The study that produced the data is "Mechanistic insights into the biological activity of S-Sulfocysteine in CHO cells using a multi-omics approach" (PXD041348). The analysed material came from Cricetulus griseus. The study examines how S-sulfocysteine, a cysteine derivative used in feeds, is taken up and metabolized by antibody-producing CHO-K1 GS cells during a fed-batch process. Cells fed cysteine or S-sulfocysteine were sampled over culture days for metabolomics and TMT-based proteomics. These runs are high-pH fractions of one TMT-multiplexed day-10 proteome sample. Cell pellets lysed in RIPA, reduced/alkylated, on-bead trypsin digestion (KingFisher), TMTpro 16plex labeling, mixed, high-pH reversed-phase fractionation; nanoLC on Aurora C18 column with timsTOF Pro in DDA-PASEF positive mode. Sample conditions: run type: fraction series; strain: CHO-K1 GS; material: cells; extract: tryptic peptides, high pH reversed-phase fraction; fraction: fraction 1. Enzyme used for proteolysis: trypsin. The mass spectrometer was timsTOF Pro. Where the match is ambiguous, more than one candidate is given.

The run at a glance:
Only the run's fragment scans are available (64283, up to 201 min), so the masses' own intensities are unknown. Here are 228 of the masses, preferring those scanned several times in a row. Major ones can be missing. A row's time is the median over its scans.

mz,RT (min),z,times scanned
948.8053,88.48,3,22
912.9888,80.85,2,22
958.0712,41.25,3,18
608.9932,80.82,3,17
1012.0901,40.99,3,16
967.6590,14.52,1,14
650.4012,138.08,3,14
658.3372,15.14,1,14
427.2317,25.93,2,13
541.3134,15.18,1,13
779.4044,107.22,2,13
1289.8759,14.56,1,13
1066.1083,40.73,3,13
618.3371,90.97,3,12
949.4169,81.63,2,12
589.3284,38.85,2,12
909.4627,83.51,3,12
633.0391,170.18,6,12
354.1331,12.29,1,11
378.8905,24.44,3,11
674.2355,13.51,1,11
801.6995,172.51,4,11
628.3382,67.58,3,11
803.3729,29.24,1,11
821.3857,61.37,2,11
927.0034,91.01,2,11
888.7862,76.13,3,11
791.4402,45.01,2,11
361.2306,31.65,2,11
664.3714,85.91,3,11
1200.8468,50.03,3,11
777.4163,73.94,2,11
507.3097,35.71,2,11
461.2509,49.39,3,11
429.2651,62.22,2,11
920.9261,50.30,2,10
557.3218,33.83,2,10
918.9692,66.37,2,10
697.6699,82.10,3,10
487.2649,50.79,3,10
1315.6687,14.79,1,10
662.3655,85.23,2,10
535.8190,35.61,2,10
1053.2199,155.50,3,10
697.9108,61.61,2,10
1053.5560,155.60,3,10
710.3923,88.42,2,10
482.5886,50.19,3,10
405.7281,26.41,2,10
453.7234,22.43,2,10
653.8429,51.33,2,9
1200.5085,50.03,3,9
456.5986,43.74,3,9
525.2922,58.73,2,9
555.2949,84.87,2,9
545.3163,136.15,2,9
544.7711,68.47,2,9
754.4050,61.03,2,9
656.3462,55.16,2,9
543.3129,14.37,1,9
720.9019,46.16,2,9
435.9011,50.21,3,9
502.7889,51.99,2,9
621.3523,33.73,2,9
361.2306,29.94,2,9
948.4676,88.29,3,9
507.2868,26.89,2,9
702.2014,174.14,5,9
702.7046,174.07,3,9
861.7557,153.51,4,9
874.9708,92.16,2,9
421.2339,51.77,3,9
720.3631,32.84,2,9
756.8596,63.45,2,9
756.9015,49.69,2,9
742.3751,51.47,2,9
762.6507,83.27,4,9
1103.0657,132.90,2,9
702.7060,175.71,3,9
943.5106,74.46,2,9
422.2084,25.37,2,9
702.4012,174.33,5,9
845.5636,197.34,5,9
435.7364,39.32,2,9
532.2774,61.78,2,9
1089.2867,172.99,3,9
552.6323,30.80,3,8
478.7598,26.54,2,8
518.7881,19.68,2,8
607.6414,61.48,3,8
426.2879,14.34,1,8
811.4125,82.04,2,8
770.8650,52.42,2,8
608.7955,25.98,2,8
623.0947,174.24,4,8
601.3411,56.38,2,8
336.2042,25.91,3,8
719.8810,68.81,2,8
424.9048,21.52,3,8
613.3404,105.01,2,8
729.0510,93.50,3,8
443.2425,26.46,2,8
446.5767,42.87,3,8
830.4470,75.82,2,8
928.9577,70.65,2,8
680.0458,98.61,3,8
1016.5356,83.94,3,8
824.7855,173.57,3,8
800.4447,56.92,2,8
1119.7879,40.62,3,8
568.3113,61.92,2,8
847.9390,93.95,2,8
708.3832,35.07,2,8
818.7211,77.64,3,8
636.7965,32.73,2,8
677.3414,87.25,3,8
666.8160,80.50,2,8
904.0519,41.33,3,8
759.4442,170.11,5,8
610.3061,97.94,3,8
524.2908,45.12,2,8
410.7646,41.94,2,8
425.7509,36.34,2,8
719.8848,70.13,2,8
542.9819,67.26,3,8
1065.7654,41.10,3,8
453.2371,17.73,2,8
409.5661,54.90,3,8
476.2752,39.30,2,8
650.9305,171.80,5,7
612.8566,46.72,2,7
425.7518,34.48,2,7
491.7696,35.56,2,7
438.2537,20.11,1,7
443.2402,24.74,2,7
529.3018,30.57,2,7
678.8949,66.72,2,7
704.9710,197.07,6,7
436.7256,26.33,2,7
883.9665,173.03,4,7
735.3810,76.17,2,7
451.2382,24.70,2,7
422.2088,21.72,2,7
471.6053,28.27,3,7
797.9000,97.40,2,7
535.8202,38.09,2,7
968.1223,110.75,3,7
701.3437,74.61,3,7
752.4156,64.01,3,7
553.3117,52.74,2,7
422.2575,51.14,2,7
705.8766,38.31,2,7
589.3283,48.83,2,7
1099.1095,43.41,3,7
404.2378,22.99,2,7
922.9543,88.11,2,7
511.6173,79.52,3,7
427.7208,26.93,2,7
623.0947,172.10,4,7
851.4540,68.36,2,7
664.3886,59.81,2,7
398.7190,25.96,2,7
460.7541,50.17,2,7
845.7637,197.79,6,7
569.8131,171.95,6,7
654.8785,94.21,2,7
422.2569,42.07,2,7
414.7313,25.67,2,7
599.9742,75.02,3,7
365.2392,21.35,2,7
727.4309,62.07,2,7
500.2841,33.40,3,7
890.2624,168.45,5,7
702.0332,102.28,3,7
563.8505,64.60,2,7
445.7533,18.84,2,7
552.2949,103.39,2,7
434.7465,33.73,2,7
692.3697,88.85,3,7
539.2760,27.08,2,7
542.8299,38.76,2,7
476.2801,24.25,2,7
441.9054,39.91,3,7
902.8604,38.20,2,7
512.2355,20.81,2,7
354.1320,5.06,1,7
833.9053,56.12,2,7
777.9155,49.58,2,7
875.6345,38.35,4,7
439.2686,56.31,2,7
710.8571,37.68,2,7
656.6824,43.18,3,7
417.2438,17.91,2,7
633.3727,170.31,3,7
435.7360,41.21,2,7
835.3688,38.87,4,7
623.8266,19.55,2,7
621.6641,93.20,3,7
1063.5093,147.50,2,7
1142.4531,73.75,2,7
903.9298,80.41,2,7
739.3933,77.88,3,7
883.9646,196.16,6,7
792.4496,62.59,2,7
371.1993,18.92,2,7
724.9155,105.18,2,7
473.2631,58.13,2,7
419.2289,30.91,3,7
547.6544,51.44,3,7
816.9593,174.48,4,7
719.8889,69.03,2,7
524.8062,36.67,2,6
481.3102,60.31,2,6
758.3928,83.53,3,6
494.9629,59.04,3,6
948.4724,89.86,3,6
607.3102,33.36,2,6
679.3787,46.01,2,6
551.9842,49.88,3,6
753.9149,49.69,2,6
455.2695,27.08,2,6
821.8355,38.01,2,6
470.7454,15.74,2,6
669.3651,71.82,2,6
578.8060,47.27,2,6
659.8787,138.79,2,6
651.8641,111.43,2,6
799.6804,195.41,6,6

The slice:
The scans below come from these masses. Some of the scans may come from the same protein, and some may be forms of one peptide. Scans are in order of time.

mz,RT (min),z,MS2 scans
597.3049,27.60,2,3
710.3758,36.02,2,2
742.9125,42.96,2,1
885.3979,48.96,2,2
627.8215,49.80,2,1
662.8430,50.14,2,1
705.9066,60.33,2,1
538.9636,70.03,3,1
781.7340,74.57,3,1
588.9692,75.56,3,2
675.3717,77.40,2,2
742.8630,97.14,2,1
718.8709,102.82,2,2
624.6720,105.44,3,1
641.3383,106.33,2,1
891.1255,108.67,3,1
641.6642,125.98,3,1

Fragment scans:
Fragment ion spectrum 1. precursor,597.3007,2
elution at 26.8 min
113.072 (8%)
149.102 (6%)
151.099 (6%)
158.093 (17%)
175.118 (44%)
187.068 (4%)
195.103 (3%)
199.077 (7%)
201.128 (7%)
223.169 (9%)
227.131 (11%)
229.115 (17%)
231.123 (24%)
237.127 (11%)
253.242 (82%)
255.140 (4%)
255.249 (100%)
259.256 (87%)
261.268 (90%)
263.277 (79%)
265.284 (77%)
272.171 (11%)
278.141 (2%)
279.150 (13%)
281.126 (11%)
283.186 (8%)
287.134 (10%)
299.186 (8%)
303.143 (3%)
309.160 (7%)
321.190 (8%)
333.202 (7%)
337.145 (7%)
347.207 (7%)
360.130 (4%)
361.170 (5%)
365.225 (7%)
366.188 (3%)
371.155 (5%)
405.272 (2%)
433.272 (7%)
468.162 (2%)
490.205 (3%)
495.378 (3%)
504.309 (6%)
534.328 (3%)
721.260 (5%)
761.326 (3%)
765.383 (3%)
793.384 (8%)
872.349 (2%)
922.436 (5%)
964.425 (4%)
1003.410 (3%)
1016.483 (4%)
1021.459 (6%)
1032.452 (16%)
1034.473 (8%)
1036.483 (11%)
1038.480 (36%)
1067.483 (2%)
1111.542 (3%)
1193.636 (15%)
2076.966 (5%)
Fragment matches: 175.118 -> y1 | 272.171 -> y2 | 761.326 -> y6 | 433.272 -> b1 | 504.309 -> b2 | 793.384 -> b4 | 922.436 -> b5 | 158.093 -> y1-NH3 | 405.272 -> a1 | 765.383 -> a4
Top hit: [+304.2071]-QAC[+57.0215]EEPR, probable, 90%
Source protein: Reduced folate transporter (SLC19A1, P42557)

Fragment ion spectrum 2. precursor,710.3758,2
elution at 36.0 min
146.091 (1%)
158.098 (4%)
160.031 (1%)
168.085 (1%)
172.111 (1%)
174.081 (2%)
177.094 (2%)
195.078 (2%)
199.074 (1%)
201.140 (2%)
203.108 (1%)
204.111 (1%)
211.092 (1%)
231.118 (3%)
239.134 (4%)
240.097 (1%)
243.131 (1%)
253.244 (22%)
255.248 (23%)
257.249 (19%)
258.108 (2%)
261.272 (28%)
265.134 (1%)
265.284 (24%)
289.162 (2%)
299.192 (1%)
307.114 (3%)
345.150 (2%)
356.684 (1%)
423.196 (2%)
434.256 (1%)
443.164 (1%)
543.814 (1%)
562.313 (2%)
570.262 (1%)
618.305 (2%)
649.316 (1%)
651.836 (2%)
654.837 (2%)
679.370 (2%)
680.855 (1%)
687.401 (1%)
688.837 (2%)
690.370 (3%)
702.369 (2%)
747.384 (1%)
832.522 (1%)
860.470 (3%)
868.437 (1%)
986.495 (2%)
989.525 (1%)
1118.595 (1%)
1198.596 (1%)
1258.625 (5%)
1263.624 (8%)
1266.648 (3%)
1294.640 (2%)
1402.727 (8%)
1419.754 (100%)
Fragment matches: 986.495 -> y8 | 434.256 -> b1 | 562.313 -> b2 | 690.370 -> b3 | 747.384 -> b4 | 860.470 -> b5 | 989.525 -> b6 | 356.684 -> y6-H2O++
Top hit: [+304.2071]-EQQGLEQQR, probable, 90%
Source protein: Kinesin family member 16B (Kif16b, A0A8C2QNM2)

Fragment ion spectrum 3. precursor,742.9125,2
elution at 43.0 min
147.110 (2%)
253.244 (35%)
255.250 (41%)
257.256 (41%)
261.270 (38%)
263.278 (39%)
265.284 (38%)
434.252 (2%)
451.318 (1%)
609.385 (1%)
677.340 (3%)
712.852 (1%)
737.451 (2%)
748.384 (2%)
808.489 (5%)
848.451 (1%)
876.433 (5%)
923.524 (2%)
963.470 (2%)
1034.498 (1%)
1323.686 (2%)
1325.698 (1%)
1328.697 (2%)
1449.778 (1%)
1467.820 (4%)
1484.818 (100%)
Fragment matches: 451.318 -> y1 | 609.385 -> y3 | 737.451 -> y4 | 808.489 -> y5 | 923.524 -> y6 | 434.252 -> b1 | 677.340 -> b3 | 748.384 -> b4 | 876.433 -> b5 | 963.470 -> b6 | 1034.498 -> b7 | 1484.818 -> prec
Top hit: [+304.2071]-EQDAQSAK[+304.2071], probable, 90%
Source protein: Kinesin family member 16B (Kif16b, A0A8C2QNM2)

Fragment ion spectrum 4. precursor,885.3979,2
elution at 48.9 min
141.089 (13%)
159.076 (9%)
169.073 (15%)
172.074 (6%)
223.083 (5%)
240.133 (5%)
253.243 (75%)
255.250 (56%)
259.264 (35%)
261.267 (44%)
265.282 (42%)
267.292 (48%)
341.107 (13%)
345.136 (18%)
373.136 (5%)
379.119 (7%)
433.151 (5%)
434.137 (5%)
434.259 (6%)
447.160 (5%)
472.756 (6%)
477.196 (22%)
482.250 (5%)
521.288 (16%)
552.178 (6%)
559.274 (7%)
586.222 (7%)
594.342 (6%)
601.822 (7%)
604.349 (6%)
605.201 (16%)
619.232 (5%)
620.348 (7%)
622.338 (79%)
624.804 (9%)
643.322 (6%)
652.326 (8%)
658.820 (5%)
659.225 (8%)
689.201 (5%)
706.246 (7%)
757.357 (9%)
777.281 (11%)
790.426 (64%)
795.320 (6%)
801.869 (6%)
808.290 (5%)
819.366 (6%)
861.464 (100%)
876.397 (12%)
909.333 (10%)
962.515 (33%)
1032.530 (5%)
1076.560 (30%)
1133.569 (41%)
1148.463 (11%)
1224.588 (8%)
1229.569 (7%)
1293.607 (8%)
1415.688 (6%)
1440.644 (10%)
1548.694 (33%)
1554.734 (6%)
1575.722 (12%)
Fragment matches: 477.196 -> y5 | 808.290 -> y8 | 909.333 -> y9 | 1148.463 -> y12 | 434.259 -> b1 | 521.288 -> b2 | 622.338 -> b3 | 790.426 -> b5 | 861.464 -> b6 | 962.515 -> b7 | 1076.560 -> b8 | 1133.569 -> b9 | 1293.607 -> b10 | 1548.694 -> b13-H2O | 594.342 -> a3 | 876.397 -> prec-H2O++ | 159.076 -> int(TG) | 240.133 -> int(PAA) | 433.151 -> int(TNGC[+57.0215]) | 434.137 -> int(C[+57.0215]TGD)
Top hit: [+304.2071]-ESTPAATNGC[+57.0215]TGDAN, confident, 99%
Source protein: Inositol-3-phosphate synthase 1 (Isyna1, A0A061IMX3)

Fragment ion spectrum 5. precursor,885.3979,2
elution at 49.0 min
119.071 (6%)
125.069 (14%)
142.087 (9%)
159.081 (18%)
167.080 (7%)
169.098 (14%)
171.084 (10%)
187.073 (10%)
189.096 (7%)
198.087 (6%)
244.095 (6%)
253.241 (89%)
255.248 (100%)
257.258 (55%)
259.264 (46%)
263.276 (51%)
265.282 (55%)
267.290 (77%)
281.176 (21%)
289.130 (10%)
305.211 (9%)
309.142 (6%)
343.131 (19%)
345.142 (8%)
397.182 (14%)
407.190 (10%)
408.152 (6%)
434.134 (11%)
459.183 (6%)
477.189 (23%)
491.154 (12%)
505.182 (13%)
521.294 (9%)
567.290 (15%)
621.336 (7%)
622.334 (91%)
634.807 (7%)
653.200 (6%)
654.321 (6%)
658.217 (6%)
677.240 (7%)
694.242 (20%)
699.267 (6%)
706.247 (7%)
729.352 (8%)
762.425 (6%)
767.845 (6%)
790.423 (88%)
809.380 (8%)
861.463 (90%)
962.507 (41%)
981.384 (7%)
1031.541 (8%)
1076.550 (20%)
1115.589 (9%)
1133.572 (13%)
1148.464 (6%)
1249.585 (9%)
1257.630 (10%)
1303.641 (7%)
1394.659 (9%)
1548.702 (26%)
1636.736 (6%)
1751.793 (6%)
Same precursor as scan 4 and at about the same time. The peaks in common include scan 4's b3, b5, b6, b7, b8, b9, y5 and y12.
Fragment matches: 477.189 -> y5 | 694.242 -> y7 | 1148.464 -> y12 | 521.294 -> b2 | 622.334 -> b3 | 790.423 -> b5 | 861.463 -> b6 | 962.507 -> b7 | 1076.550 -> b8 | 1133.572 -> b9 | 1394.659 -> b11 | 187.073 -> y2-NH3 | 459.183 -> y5-H2O | 1548.702 -> b13-H2O | 762.425 -> a5 | 345.142 -> int(TGDA) | 434.134 -> int(C[+57.0215]TGD) | 305.211 -> whole tag
Top hit: [+304.2071]-ESTPAATNGC[+57.0215]TGDAN, confident, 99%
Source protein: Inositol-3-phosphate synthase 1 (Isyna1, A0A061IMX3)

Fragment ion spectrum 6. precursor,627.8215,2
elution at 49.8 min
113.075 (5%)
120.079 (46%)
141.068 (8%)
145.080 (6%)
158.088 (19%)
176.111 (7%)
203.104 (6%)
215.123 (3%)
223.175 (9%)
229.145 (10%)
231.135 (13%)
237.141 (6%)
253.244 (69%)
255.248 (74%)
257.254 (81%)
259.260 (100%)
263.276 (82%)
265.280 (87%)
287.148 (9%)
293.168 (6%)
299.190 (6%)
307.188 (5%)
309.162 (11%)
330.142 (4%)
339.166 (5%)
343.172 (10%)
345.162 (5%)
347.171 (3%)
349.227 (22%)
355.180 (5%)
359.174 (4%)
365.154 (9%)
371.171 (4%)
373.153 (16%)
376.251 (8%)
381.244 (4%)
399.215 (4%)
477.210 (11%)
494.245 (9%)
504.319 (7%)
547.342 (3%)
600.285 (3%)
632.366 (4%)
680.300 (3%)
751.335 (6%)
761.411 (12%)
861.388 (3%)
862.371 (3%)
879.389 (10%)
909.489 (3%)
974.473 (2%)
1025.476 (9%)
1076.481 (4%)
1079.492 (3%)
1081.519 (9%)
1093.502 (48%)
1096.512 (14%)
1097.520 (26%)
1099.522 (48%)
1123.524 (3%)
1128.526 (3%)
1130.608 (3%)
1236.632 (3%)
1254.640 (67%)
Fragment matches: 347.171 -> y3 | 494.245 -> y4 | 680.300 -> y6 | 751.335 -> y7 | 879.389 -> y8 | 376.251 -> b1 | 504.319 -> b2 | 632.366 -> b4 | 761.411 -> b5 | 330.142 -> y3-NH3 | 477.210 -> y4-NH3 | 861.388 -> y8-H2O | 862.371 -> y8-NH3 | 547.342 -> a3 | 1254.640 -> prec | 120.079 -> F immonium
Top hit: [+304.2071]-AQAGEFGDR, probable, 90%
Source protein: RNA polymerase II associated protein 1 (Rpap1, A0A8C2M462)

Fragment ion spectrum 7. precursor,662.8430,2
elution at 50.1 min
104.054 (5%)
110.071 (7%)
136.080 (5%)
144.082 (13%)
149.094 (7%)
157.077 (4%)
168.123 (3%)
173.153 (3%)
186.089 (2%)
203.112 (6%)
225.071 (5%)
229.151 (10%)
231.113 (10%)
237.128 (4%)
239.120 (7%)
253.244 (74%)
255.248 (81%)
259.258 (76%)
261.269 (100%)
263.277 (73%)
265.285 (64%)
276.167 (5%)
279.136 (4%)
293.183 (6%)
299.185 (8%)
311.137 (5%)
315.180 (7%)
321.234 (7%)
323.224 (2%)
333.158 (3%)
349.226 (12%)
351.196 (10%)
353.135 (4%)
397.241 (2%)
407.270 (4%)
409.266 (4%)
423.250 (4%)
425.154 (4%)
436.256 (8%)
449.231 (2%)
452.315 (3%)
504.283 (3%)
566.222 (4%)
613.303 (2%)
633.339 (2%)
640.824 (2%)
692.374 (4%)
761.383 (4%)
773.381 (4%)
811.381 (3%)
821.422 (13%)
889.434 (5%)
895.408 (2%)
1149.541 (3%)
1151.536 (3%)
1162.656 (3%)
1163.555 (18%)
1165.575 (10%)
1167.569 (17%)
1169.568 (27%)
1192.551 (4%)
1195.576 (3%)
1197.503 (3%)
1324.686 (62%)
Fragment matches: 276.167 -> y2 | 504.283 -> y4 | 761.383 -> y6 | 889.434 -> y7 | 436.256 -> b1 | 692.374 -> b3 | 821.422 -> b4 | 1324.686 -> prec | 104.054 -> M immonium
Top hit: [+304.2071]-MQQEVETR, probable, 90%
Source protein: Kinesin family member 16B (Kif16b, A0A8C2QNM2)

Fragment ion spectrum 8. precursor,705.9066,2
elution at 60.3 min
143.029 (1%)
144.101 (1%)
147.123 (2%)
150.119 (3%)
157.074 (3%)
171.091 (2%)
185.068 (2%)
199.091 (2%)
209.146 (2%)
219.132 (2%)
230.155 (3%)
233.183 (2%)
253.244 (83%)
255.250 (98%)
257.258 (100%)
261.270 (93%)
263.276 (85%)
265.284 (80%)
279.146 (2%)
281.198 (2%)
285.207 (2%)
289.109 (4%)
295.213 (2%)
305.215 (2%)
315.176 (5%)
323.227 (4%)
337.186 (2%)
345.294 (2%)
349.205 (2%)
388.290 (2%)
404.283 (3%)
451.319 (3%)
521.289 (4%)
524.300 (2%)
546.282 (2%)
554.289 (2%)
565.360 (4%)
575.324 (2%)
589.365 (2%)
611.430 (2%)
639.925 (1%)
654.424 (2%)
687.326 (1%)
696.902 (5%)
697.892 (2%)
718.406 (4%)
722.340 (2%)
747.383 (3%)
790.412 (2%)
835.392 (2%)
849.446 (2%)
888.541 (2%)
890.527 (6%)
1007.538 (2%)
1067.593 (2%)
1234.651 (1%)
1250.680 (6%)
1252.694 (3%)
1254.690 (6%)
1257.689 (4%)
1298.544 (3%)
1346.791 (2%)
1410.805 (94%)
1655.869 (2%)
Fragment matches: 451.319 -> y1 | 565.360 -> y2 | 890.527 -> y5 | 521.289 -> b2 | 747.383 -> b4 | 696.902 -> prec-H2O++ | 1410.805 -> prec | 305.215 -> whole tag
Top hit: [+304.2071]-SEPEVNK[+304.2071], possible, 40%
Source protein: Protein FAM111A (I79_024017, G3IJI2), if the peptide is right

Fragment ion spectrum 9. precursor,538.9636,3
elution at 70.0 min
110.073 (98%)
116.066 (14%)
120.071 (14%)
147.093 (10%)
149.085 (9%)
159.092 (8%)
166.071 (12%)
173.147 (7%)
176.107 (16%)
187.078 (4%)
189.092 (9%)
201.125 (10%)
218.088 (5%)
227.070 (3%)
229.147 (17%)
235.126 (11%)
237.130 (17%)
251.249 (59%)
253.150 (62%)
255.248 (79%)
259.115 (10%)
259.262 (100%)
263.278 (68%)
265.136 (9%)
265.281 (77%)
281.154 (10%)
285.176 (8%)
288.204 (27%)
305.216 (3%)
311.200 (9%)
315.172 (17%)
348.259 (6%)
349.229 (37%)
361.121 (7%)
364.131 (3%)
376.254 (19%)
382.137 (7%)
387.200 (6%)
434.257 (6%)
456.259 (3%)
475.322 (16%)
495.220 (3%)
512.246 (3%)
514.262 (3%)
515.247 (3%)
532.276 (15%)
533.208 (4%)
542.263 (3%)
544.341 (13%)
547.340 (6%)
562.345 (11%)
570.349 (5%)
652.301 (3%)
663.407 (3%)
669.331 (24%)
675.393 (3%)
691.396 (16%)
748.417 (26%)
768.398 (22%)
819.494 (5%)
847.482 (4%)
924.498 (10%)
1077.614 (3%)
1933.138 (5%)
Fragment matches: 288.204 -> y2 | 532.276 -> y4 | 669.331 -> y5 | 768.398 -> y6 | 924.498 -> y8 | 376.254 -> b1 | 475.322 -> b2 | 562.345 -> b3 | 691.396 -> b4 | 748.417 -> b5 | 847.482 -> b6 | 514.262 -> y4-H2O | 515.247 -> y4-NH3 | 652.301 -> y5-NH3 | 544.341 -> b3-H2O | 348.259 -> a1 | 819.494 -> a6 | 382.137 -> int(HED) | 495.220 -> int(HEDL) | 110.073 -> H immonium | 305.216 -> whole tag
Top hit: [+304.2071]-AVSEGVVHEDLR, confident, 99%
Source protein: Nucleolar protein 56 (Nop56, G3H451)

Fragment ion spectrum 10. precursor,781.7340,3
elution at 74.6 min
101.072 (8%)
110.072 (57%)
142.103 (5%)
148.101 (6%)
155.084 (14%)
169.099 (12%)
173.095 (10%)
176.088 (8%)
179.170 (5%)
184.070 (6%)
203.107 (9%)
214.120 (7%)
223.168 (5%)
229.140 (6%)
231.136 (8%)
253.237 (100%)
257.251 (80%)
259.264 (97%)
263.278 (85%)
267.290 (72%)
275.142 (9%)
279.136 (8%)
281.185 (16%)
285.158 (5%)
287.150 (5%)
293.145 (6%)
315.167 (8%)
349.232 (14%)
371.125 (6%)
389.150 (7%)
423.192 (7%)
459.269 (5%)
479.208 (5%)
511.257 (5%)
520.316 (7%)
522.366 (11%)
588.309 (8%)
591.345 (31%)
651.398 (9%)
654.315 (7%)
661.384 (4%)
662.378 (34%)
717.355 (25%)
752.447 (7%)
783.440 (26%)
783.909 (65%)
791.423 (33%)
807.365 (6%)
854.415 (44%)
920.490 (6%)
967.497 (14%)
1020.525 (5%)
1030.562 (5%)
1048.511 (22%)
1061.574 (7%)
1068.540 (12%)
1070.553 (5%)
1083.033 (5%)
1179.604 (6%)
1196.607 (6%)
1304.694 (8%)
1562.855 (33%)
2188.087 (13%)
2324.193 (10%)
Fragment matches: 459.269 -> y4 | 588.309 -> y5 | 717.355 -> y6 | 854.415 -> y7 | 967.497 -> y8 | 1068.540 -> y9 | 1196.607 -> y10 | 591.345 -> b3 | 662.378 -> b4 | 791.423 -> b5 | 1048.511 -> b7 | 1020.525 -> a7 | 285.158 -> int(NVA) | 101.072 -> Q immonium | 110.072 -> H immonium
Top hit: [+304.2071]-SQAAEQEVQTIHEENVAR, confident, 99%
Source protein: RNA polymerase II associated protein 1 (Rpap1, A0A8C2M462)

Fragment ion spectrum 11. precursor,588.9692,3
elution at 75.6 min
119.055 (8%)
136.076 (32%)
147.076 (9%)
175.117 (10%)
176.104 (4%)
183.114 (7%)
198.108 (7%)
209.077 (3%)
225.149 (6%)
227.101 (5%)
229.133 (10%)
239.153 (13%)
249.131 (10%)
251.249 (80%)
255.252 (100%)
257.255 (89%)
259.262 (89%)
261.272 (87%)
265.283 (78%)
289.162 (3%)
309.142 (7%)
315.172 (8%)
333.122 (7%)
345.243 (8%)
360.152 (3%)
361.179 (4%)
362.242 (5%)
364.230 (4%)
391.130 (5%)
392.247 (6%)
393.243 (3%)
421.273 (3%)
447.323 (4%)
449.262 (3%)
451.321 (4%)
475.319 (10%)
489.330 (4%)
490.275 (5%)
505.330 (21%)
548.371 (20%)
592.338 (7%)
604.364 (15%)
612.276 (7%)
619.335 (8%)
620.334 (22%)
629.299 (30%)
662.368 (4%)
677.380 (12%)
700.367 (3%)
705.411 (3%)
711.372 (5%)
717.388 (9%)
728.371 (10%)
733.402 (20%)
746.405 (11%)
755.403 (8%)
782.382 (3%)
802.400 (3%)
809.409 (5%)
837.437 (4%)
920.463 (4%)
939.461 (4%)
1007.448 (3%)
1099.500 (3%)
Fragment matches: 175.117 -> y1 | 289.162 -> y2 | 629.299 -> y5 | 728.371 -> y6 | 392.247 -> b1 | 505.330 -> b2 | 677.380 -> b4 | 612.276 -> y5-NH3
Top hit: [+304.2071]-SIDGC[+57.0215]TVVPQDNR, likely, 70%
Source protein: Protein FAM111A (I79_024017, G3IJI2), if the peptide is right

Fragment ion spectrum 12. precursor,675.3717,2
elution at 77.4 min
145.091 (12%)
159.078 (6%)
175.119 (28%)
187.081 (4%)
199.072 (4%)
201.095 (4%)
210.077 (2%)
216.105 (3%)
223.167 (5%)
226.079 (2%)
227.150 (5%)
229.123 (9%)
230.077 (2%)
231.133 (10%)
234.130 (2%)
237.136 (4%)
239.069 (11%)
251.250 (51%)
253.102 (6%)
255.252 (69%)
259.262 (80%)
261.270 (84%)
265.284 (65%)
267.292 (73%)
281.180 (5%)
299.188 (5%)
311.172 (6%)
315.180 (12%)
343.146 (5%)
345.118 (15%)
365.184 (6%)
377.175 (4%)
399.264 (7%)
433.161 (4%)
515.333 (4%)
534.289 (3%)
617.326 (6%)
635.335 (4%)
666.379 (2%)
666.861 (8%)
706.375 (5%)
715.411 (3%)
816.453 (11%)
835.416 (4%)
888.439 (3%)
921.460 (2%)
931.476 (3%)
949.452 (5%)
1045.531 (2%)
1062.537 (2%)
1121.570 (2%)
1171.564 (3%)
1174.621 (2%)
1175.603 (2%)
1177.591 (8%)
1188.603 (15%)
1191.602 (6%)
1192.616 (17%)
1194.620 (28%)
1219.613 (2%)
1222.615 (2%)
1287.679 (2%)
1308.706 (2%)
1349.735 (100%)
Fragment matches: 175.119 -> y1 | 515.333 -> y4 | 715.411 -> y6 | 816.453 -> y7 | 931.476 -> y8 | 534.289 -> b2 | 635.335 -> b3 | 706.375 -> b4 | 835.416 -> b5 | 949.452 -> b6 | 1062.537 -> b7 | 1175.603 -> b8 | 617.326 -> b3-H2O | 1045.531 -> b7-NH3 | 921.460 -> a6 | 666.861 -> prec-NH3++ | 1349.735 -> prec
Top hit: [+304.2071]-NDTAENLLR, probable, 90%
Source protein: Inositol-3-phosphate synthase 1 (Isyna1, A0A061IMX3)

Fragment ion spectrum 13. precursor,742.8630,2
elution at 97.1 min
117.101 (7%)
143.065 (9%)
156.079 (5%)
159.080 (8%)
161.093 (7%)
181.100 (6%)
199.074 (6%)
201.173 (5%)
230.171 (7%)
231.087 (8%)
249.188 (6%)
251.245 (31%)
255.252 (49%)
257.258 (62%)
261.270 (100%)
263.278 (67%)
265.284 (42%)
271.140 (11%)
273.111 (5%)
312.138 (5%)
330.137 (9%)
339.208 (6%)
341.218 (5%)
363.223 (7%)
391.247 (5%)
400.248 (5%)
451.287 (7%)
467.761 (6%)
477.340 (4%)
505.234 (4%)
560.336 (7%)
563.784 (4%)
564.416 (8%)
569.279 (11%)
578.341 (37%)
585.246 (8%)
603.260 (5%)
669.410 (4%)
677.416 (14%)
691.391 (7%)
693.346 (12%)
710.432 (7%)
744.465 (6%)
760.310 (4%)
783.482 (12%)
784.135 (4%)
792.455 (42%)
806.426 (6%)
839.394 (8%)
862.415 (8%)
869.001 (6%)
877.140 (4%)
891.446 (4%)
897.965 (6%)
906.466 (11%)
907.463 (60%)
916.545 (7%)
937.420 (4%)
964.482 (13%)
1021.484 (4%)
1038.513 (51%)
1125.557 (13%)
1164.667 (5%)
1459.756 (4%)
Fragment matches: 578.341 -> b3 | 677.416 -> b4 | 792.455 -> b5 | 907.463 -> b6 | 1038.513 -> b7 | 330.137 -> y3-H2O | 560.336 -> b3-H2O | 451.287 -> a2
Top hit: [+304.2071]-SSVVDDMVQSN, probable, 95%
Source protein: Inositol-3-phosphate synthase 1 (Isyna1, A0A061IMX3)

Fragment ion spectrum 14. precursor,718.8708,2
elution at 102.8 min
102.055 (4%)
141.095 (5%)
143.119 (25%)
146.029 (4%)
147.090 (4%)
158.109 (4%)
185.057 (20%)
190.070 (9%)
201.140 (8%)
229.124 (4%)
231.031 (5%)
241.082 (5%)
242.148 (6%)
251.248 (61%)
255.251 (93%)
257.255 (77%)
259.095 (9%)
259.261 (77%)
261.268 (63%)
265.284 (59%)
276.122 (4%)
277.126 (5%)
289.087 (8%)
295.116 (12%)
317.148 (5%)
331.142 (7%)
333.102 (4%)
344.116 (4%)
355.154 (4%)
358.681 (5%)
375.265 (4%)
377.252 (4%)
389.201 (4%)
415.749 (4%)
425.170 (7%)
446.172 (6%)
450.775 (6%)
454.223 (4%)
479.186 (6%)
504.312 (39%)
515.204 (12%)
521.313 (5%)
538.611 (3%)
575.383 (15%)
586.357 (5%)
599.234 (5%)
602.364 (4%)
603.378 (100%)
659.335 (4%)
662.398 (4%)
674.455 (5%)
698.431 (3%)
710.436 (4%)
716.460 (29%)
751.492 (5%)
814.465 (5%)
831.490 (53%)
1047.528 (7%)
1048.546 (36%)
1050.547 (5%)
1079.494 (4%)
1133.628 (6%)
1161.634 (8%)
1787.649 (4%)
Fragment matches: 276.122 -> y2 | 389.201 -> y3 | 504.312 -> b2 | 603.378 -> b3 | 716.460 -> b4 | 831.490 -> b5 | 1048.546 -> b7 | 1161.634 -> b8 | 259.095 -> y2-NH3 | 586.357 -> b3-NH3 | 814.465 -> b5-NH3 | 575.383 -> a3 | 1133.628 -> a8 | 331.142 -> int(C[+57.0215]GL) | 446.172 -> int(LDC[+57.0215]G) | 102.055 -> E immonium
Top hit: [+304.2071]-AQVLDC[+57.0215]GLQE, confident, 99%
Source protein: Inositol-3-phosphate synthase 1 (Isyna1, A0A061IMX3)

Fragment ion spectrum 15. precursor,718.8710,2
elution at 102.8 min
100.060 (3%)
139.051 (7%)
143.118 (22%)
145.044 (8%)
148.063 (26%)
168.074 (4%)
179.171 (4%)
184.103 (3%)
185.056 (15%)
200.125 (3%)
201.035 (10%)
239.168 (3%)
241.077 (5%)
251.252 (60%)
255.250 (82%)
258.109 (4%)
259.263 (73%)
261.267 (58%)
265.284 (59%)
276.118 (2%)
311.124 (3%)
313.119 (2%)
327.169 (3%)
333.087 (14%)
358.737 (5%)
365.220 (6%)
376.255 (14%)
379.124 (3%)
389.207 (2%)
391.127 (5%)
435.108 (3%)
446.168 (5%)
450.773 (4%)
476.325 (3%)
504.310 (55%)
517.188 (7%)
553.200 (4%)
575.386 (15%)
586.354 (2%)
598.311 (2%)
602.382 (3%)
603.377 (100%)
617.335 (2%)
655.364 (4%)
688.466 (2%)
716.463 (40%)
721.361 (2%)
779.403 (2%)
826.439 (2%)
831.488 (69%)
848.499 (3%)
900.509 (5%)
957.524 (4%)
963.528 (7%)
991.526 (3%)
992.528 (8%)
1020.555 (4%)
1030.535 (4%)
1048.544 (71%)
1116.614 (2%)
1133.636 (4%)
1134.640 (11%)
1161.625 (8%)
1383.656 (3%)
The same precursor as scan 14 and at about the same time. Shared peaks include that scan's b2, b3, b4, b5, b7, b8, y2 and y3.
Fragment matches: 148.063 -> y1 | 276.118 -> y2 | 389.207 -> y3 | 376.255 -> b1 | 504.310 -> b2 | 603.377 -> b3 | 716.463 -> b4 | 831.488 -> b5 | 991.526 -> b6 | 1048.544 -> b7 | 1161.625 -> b8 | 258.109 -> y2-H2O | 586.354 -> b3-NH3 | 1030.535 -> b7-H2O | 575.386 -> a3 | 688.466 -> a4 | 963.528 -> a6 | 1133.636 -> a8 | 333.087 -> int(DC[+57.0215]G) | 446.168 -> int(LDC[+57.0215]G)
Top hit: [+304.2071]-AQVLDC[+57.0215]GLQE, confident, 99%
Source protein: Inositol-3-phosphate synthase 1 (Isyna1, A0A061IMX3)

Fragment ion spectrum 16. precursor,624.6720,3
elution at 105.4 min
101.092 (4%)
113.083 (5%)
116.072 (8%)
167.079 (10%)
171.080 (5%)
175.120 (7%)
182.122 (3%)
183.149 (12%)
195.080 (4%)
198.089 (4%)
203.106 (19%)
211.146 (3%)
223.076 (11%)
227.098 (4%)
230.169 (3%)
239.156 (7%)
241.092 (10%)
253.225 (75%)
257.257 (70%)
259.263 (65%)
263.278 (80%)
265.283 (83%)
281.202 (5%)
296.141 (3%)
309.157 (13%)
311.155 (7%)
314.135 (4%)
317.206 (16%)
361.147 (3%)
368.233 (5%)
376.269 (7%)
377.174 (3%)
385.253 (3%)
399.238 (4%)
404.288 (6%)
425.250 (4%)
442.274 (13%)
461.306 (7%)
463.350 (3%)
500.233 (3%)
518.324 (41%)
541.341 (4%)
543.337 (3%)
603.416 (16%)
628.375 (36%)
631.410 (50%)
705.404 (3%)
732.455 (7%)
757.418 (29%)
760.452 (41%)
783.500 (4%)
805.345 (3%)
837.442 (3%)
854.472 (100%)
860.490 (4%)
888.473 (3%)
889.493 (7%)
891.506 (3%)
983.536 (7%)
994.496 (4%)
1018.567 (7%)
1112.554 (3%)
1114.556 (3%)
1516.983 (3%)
Fragment matches: 175.120 -> y1 | 385.253 -> y3 | 442.274 -> y4 | 541.341 -> y5 | 628.375 -> y6 | 757.418 -> y7 | 854.472 -> y8 | 1112.554 -> y10 | 404.288 -> b1 | 461.306 -> b2 | 518.324 -> b3 | 631.410 -> b4 | 760.452 -> b5 | 889.493 -> b6 | 368.233 -> y3-NH3 | 425.250 -> y4-NH3 | 837.442 -> y8-NH3 | 603.416 -> a4 | 732.455 -> a5 | 314.135 -> int(PES)
Top hit: [+304.2071]-VGGLEEEPESVGPLR, confident, 99%
Source protein: Amyloid beta precursor like protein 2 (Aplp2, A0A9J7JNS8)

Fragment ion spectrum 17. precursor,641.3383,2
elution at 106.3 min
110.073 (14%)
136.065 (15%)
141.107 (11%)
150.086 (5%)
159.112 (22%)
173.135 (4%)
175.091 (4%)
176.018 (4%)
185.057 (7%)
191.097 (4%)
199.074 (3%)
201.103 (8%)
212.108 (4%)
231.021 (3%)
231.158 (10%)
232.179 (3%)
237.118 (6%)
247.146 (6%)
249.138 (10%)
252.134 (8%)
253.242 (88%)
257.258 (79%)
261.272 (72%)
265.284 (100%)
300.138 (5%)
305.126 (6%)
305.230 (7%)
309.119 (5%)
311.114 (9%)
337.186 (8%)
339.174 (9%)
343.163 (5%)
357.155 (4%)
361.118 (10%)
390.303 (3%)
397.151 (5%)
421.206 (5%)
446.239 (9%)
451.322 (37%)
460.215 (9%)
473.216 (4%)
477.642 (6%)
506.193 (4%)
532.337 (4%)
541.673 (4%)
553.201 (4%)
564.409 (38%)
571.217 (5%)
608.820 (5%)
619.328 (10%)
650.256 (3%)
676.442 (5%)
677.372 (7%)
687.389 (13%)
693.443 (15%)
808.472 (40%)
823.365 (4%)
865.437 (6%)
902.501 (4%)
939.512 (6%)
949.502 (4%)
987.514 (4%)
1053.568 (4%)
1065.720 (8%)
Fragment matches: 451.322 -> y1 | 564.409 -> y2 | 693.443 -> y3 | 808.472 -> y4 | 939.512 -> y5 | 1053.568 -> y6 | 343.163 -> b3 | 571.217 -> b5-H2O
Top hit: [+42.0106]-SVNMDELK[+304.2071], confident, 99%
Source protein: UBA-like domain containing 1 (Ubald1, A0A3L7HCY4)

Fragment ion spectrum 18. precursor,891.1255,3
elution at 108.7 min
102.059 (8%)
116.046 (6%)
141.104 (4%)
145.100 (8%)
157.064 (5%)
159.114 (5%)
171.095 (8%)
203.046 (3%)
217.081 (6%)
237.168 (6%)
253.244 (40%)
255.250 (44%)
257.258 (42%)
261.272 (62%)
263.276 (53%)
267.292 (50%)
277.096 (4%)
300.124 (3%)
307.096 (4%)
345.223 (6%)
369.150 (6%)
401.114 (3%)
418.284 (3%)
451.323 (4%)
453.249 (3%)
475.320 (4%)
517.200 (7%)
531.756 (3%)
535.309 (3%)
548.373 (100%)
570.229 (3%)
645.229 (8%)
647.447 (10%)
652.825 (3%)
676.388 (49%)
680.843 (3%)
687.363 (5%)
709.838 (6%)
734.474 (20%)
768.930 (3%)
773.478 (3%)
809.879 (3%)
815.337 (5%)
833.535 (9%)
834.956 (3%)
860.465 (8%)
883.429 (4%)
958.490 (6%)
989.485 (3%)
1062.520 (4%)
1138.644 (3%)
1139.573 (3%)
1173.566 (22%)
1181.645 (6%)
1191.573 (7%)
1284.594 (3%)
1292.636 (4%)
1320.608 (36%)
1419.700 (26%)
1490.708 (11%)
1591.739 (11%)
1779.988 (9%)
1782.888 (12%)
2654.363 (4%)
Fragment matches: 451.323 -> y1 | 548.373 -> y2 | 647.447 -> y3 | 734.474 -> y4 | 833.535 -> y5 | 1181.645 -> y8 | 676.388 -> b3 | 860.465 -> b5 | 1062.520 -> b7 | 1191.573 -> b8 | 1320.608 -> b9 | 1419.700 -> b10 | 1490.708 -> b11 | 1591.739 -> b12 | 989.485 -> y16-H2O++ | 1173.566 -> b8-H2O | 535.309 -> a2 | 217.081 -> int(SE)
Top hit: [+304.2071]-EELPSDSEEVATC[+57.0215]SVSVPK[+304.2071], confident, 99%
Source protein: Nucleolar protein 56 (Nop56, G3H451)

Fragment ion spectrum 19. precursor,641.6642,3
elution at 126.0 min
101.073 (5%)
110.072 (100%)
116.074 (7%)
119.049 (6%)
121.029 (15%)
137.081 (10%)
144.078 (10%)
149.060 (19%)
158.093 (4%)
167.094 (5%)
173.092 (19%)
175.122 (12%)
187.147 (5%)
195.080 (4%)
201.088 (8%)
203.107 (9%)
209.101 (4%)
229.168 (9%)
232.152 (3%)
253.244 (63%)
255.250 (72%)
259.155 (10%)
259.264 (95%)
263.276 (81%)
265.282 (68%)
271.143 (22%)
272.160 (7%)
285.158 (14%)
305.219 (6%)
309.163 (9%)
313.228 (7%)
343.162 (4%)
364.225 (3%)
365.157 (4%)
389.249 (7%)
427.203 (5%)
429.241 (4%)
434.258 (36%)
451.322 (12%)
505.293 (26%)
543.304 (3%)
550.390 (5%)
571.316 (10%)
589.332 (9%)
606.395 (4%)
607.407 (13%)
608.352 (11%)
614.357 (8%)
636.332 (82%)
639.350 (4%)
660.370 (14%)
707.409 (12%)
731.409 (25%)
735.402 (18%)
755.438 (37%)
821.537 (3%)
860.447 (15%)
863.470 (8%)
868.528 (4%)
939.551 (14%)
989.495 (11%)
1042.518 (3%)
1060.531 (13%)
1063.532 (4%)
Fragment matches: 175.122 -> y1 | 389.249 -> y3 | 589.332 -> y5 | 660.370 -> y6 | 731.409 -> y7 | 860.447 -> y8 | 989.495 -> y9 | 1060.531 -> y10 | 434.258 -> b1 | 505.293 -> b2 | 636.332 -> b3 | 735.402 -> b4 | 863.470 -> b5 | 1063.532 -> b7 | 158.093 -> y1-NH3 | 571.316 -> y5-H2O | 1042.518 -> y10-H2O | 707.409 -> a4 | 343.162 -> int(EAAA)
Top hit: [+304.2071]-EAMVQAEEAAAEITR, confident, 99%
Source protein: Nucleolar protein 56 (Nop56, G3H451)

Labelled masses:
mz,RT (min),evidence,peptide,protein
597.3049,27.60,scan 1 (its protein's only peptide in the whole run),[+304.2071]-QAC[+57.0215]EEPR,SLC19A1 (rests on one peptide)
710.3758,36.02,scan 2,[+304.2071]-EQQGLEQQR,Kif16b
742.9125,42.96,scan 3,[+304.2071]-EQDAQSAK[+304.2071],Kif16b
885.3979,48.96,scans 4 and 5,[+304.2071]-ESTPAATNGC[+57.0215]TGDAN,Isyna1
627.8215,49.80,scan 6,[+304.2071]-AQAGEFGDR,Rpap1
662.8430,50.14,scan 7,[+304.2071]-MQQEVETR,Kif16b
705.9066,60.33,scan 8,[+304.2071]-SEPEVNK[+304.2071] (only a guess),"Protein FAM111A (G3IJI2), if the peptide is right"
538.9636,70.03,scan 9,[+304.2071]-AVSEGVVHEDLR,Nop56
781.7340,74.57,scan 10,[+304.2071]-SQAAEQEVQTIHEENVAR,Rpap1
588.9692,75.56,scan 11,[+304.2071]-SIDGC[+57.0215]TVVPQDNR (uncertain),"Protein FAM111A (G3IJI2), if the peptide is right"
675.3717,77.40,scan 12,[+304.2071]-NDTAENLLR,Isyna1
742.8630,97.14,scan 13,[+304.2071]-SSVVDDMVQSN,Isyna1
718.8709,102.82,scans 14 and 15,[+304.2071]-AQVLDC[+57.0215]GLQE,Isyna1
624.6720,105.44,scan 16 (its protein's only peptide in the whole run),[+304.2071]-VGGLEEEPESVGPLR,Aplp2 (rests on one peptide)
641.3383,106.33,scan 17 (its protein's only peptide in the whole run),[+42.0106]-SVNMDELK[+304.2071],Ubald1 (rests on one peptide)
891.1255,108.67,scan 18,[+304.2071]-EELPSDSEEVATC[+57.0215]SVSVPK[+304.2071],Nop56
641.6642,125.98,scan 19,[+304.2071]-EAMVQAEEAAAEITR,Nop56

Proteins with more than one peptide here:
- Scans 2, 3 and 7: 3 peptides of Kinesin family member 16B (Kif16b, A0A8C2QNM2). These scans cover residues 634-641, 687-695 and 736-743 of its 1384 residues.
- Scans 4, 5, 12, 13, 14 and 15: 4 peptides of Inositol-3-phosphate synthase 1 (Isyna1, A0A061IMX3). These scans cover residues 154-163, 242-250, 357-367 and 531-545 of its 558 residues.
- Scans 6 and 10: 2 peptides of RNA polymerase II associated protein 1 (Rpap1, A0A8C2M462). These scans cover residues 217-234 and 432-440 of its 1399 residues.
- Scans 9, 18 and 19: 3 peptides of Nucleolar protein 56 (Nop56, G3H451). These scans cover residues 66-77, 423-437 and 516-534 of its 592 residues.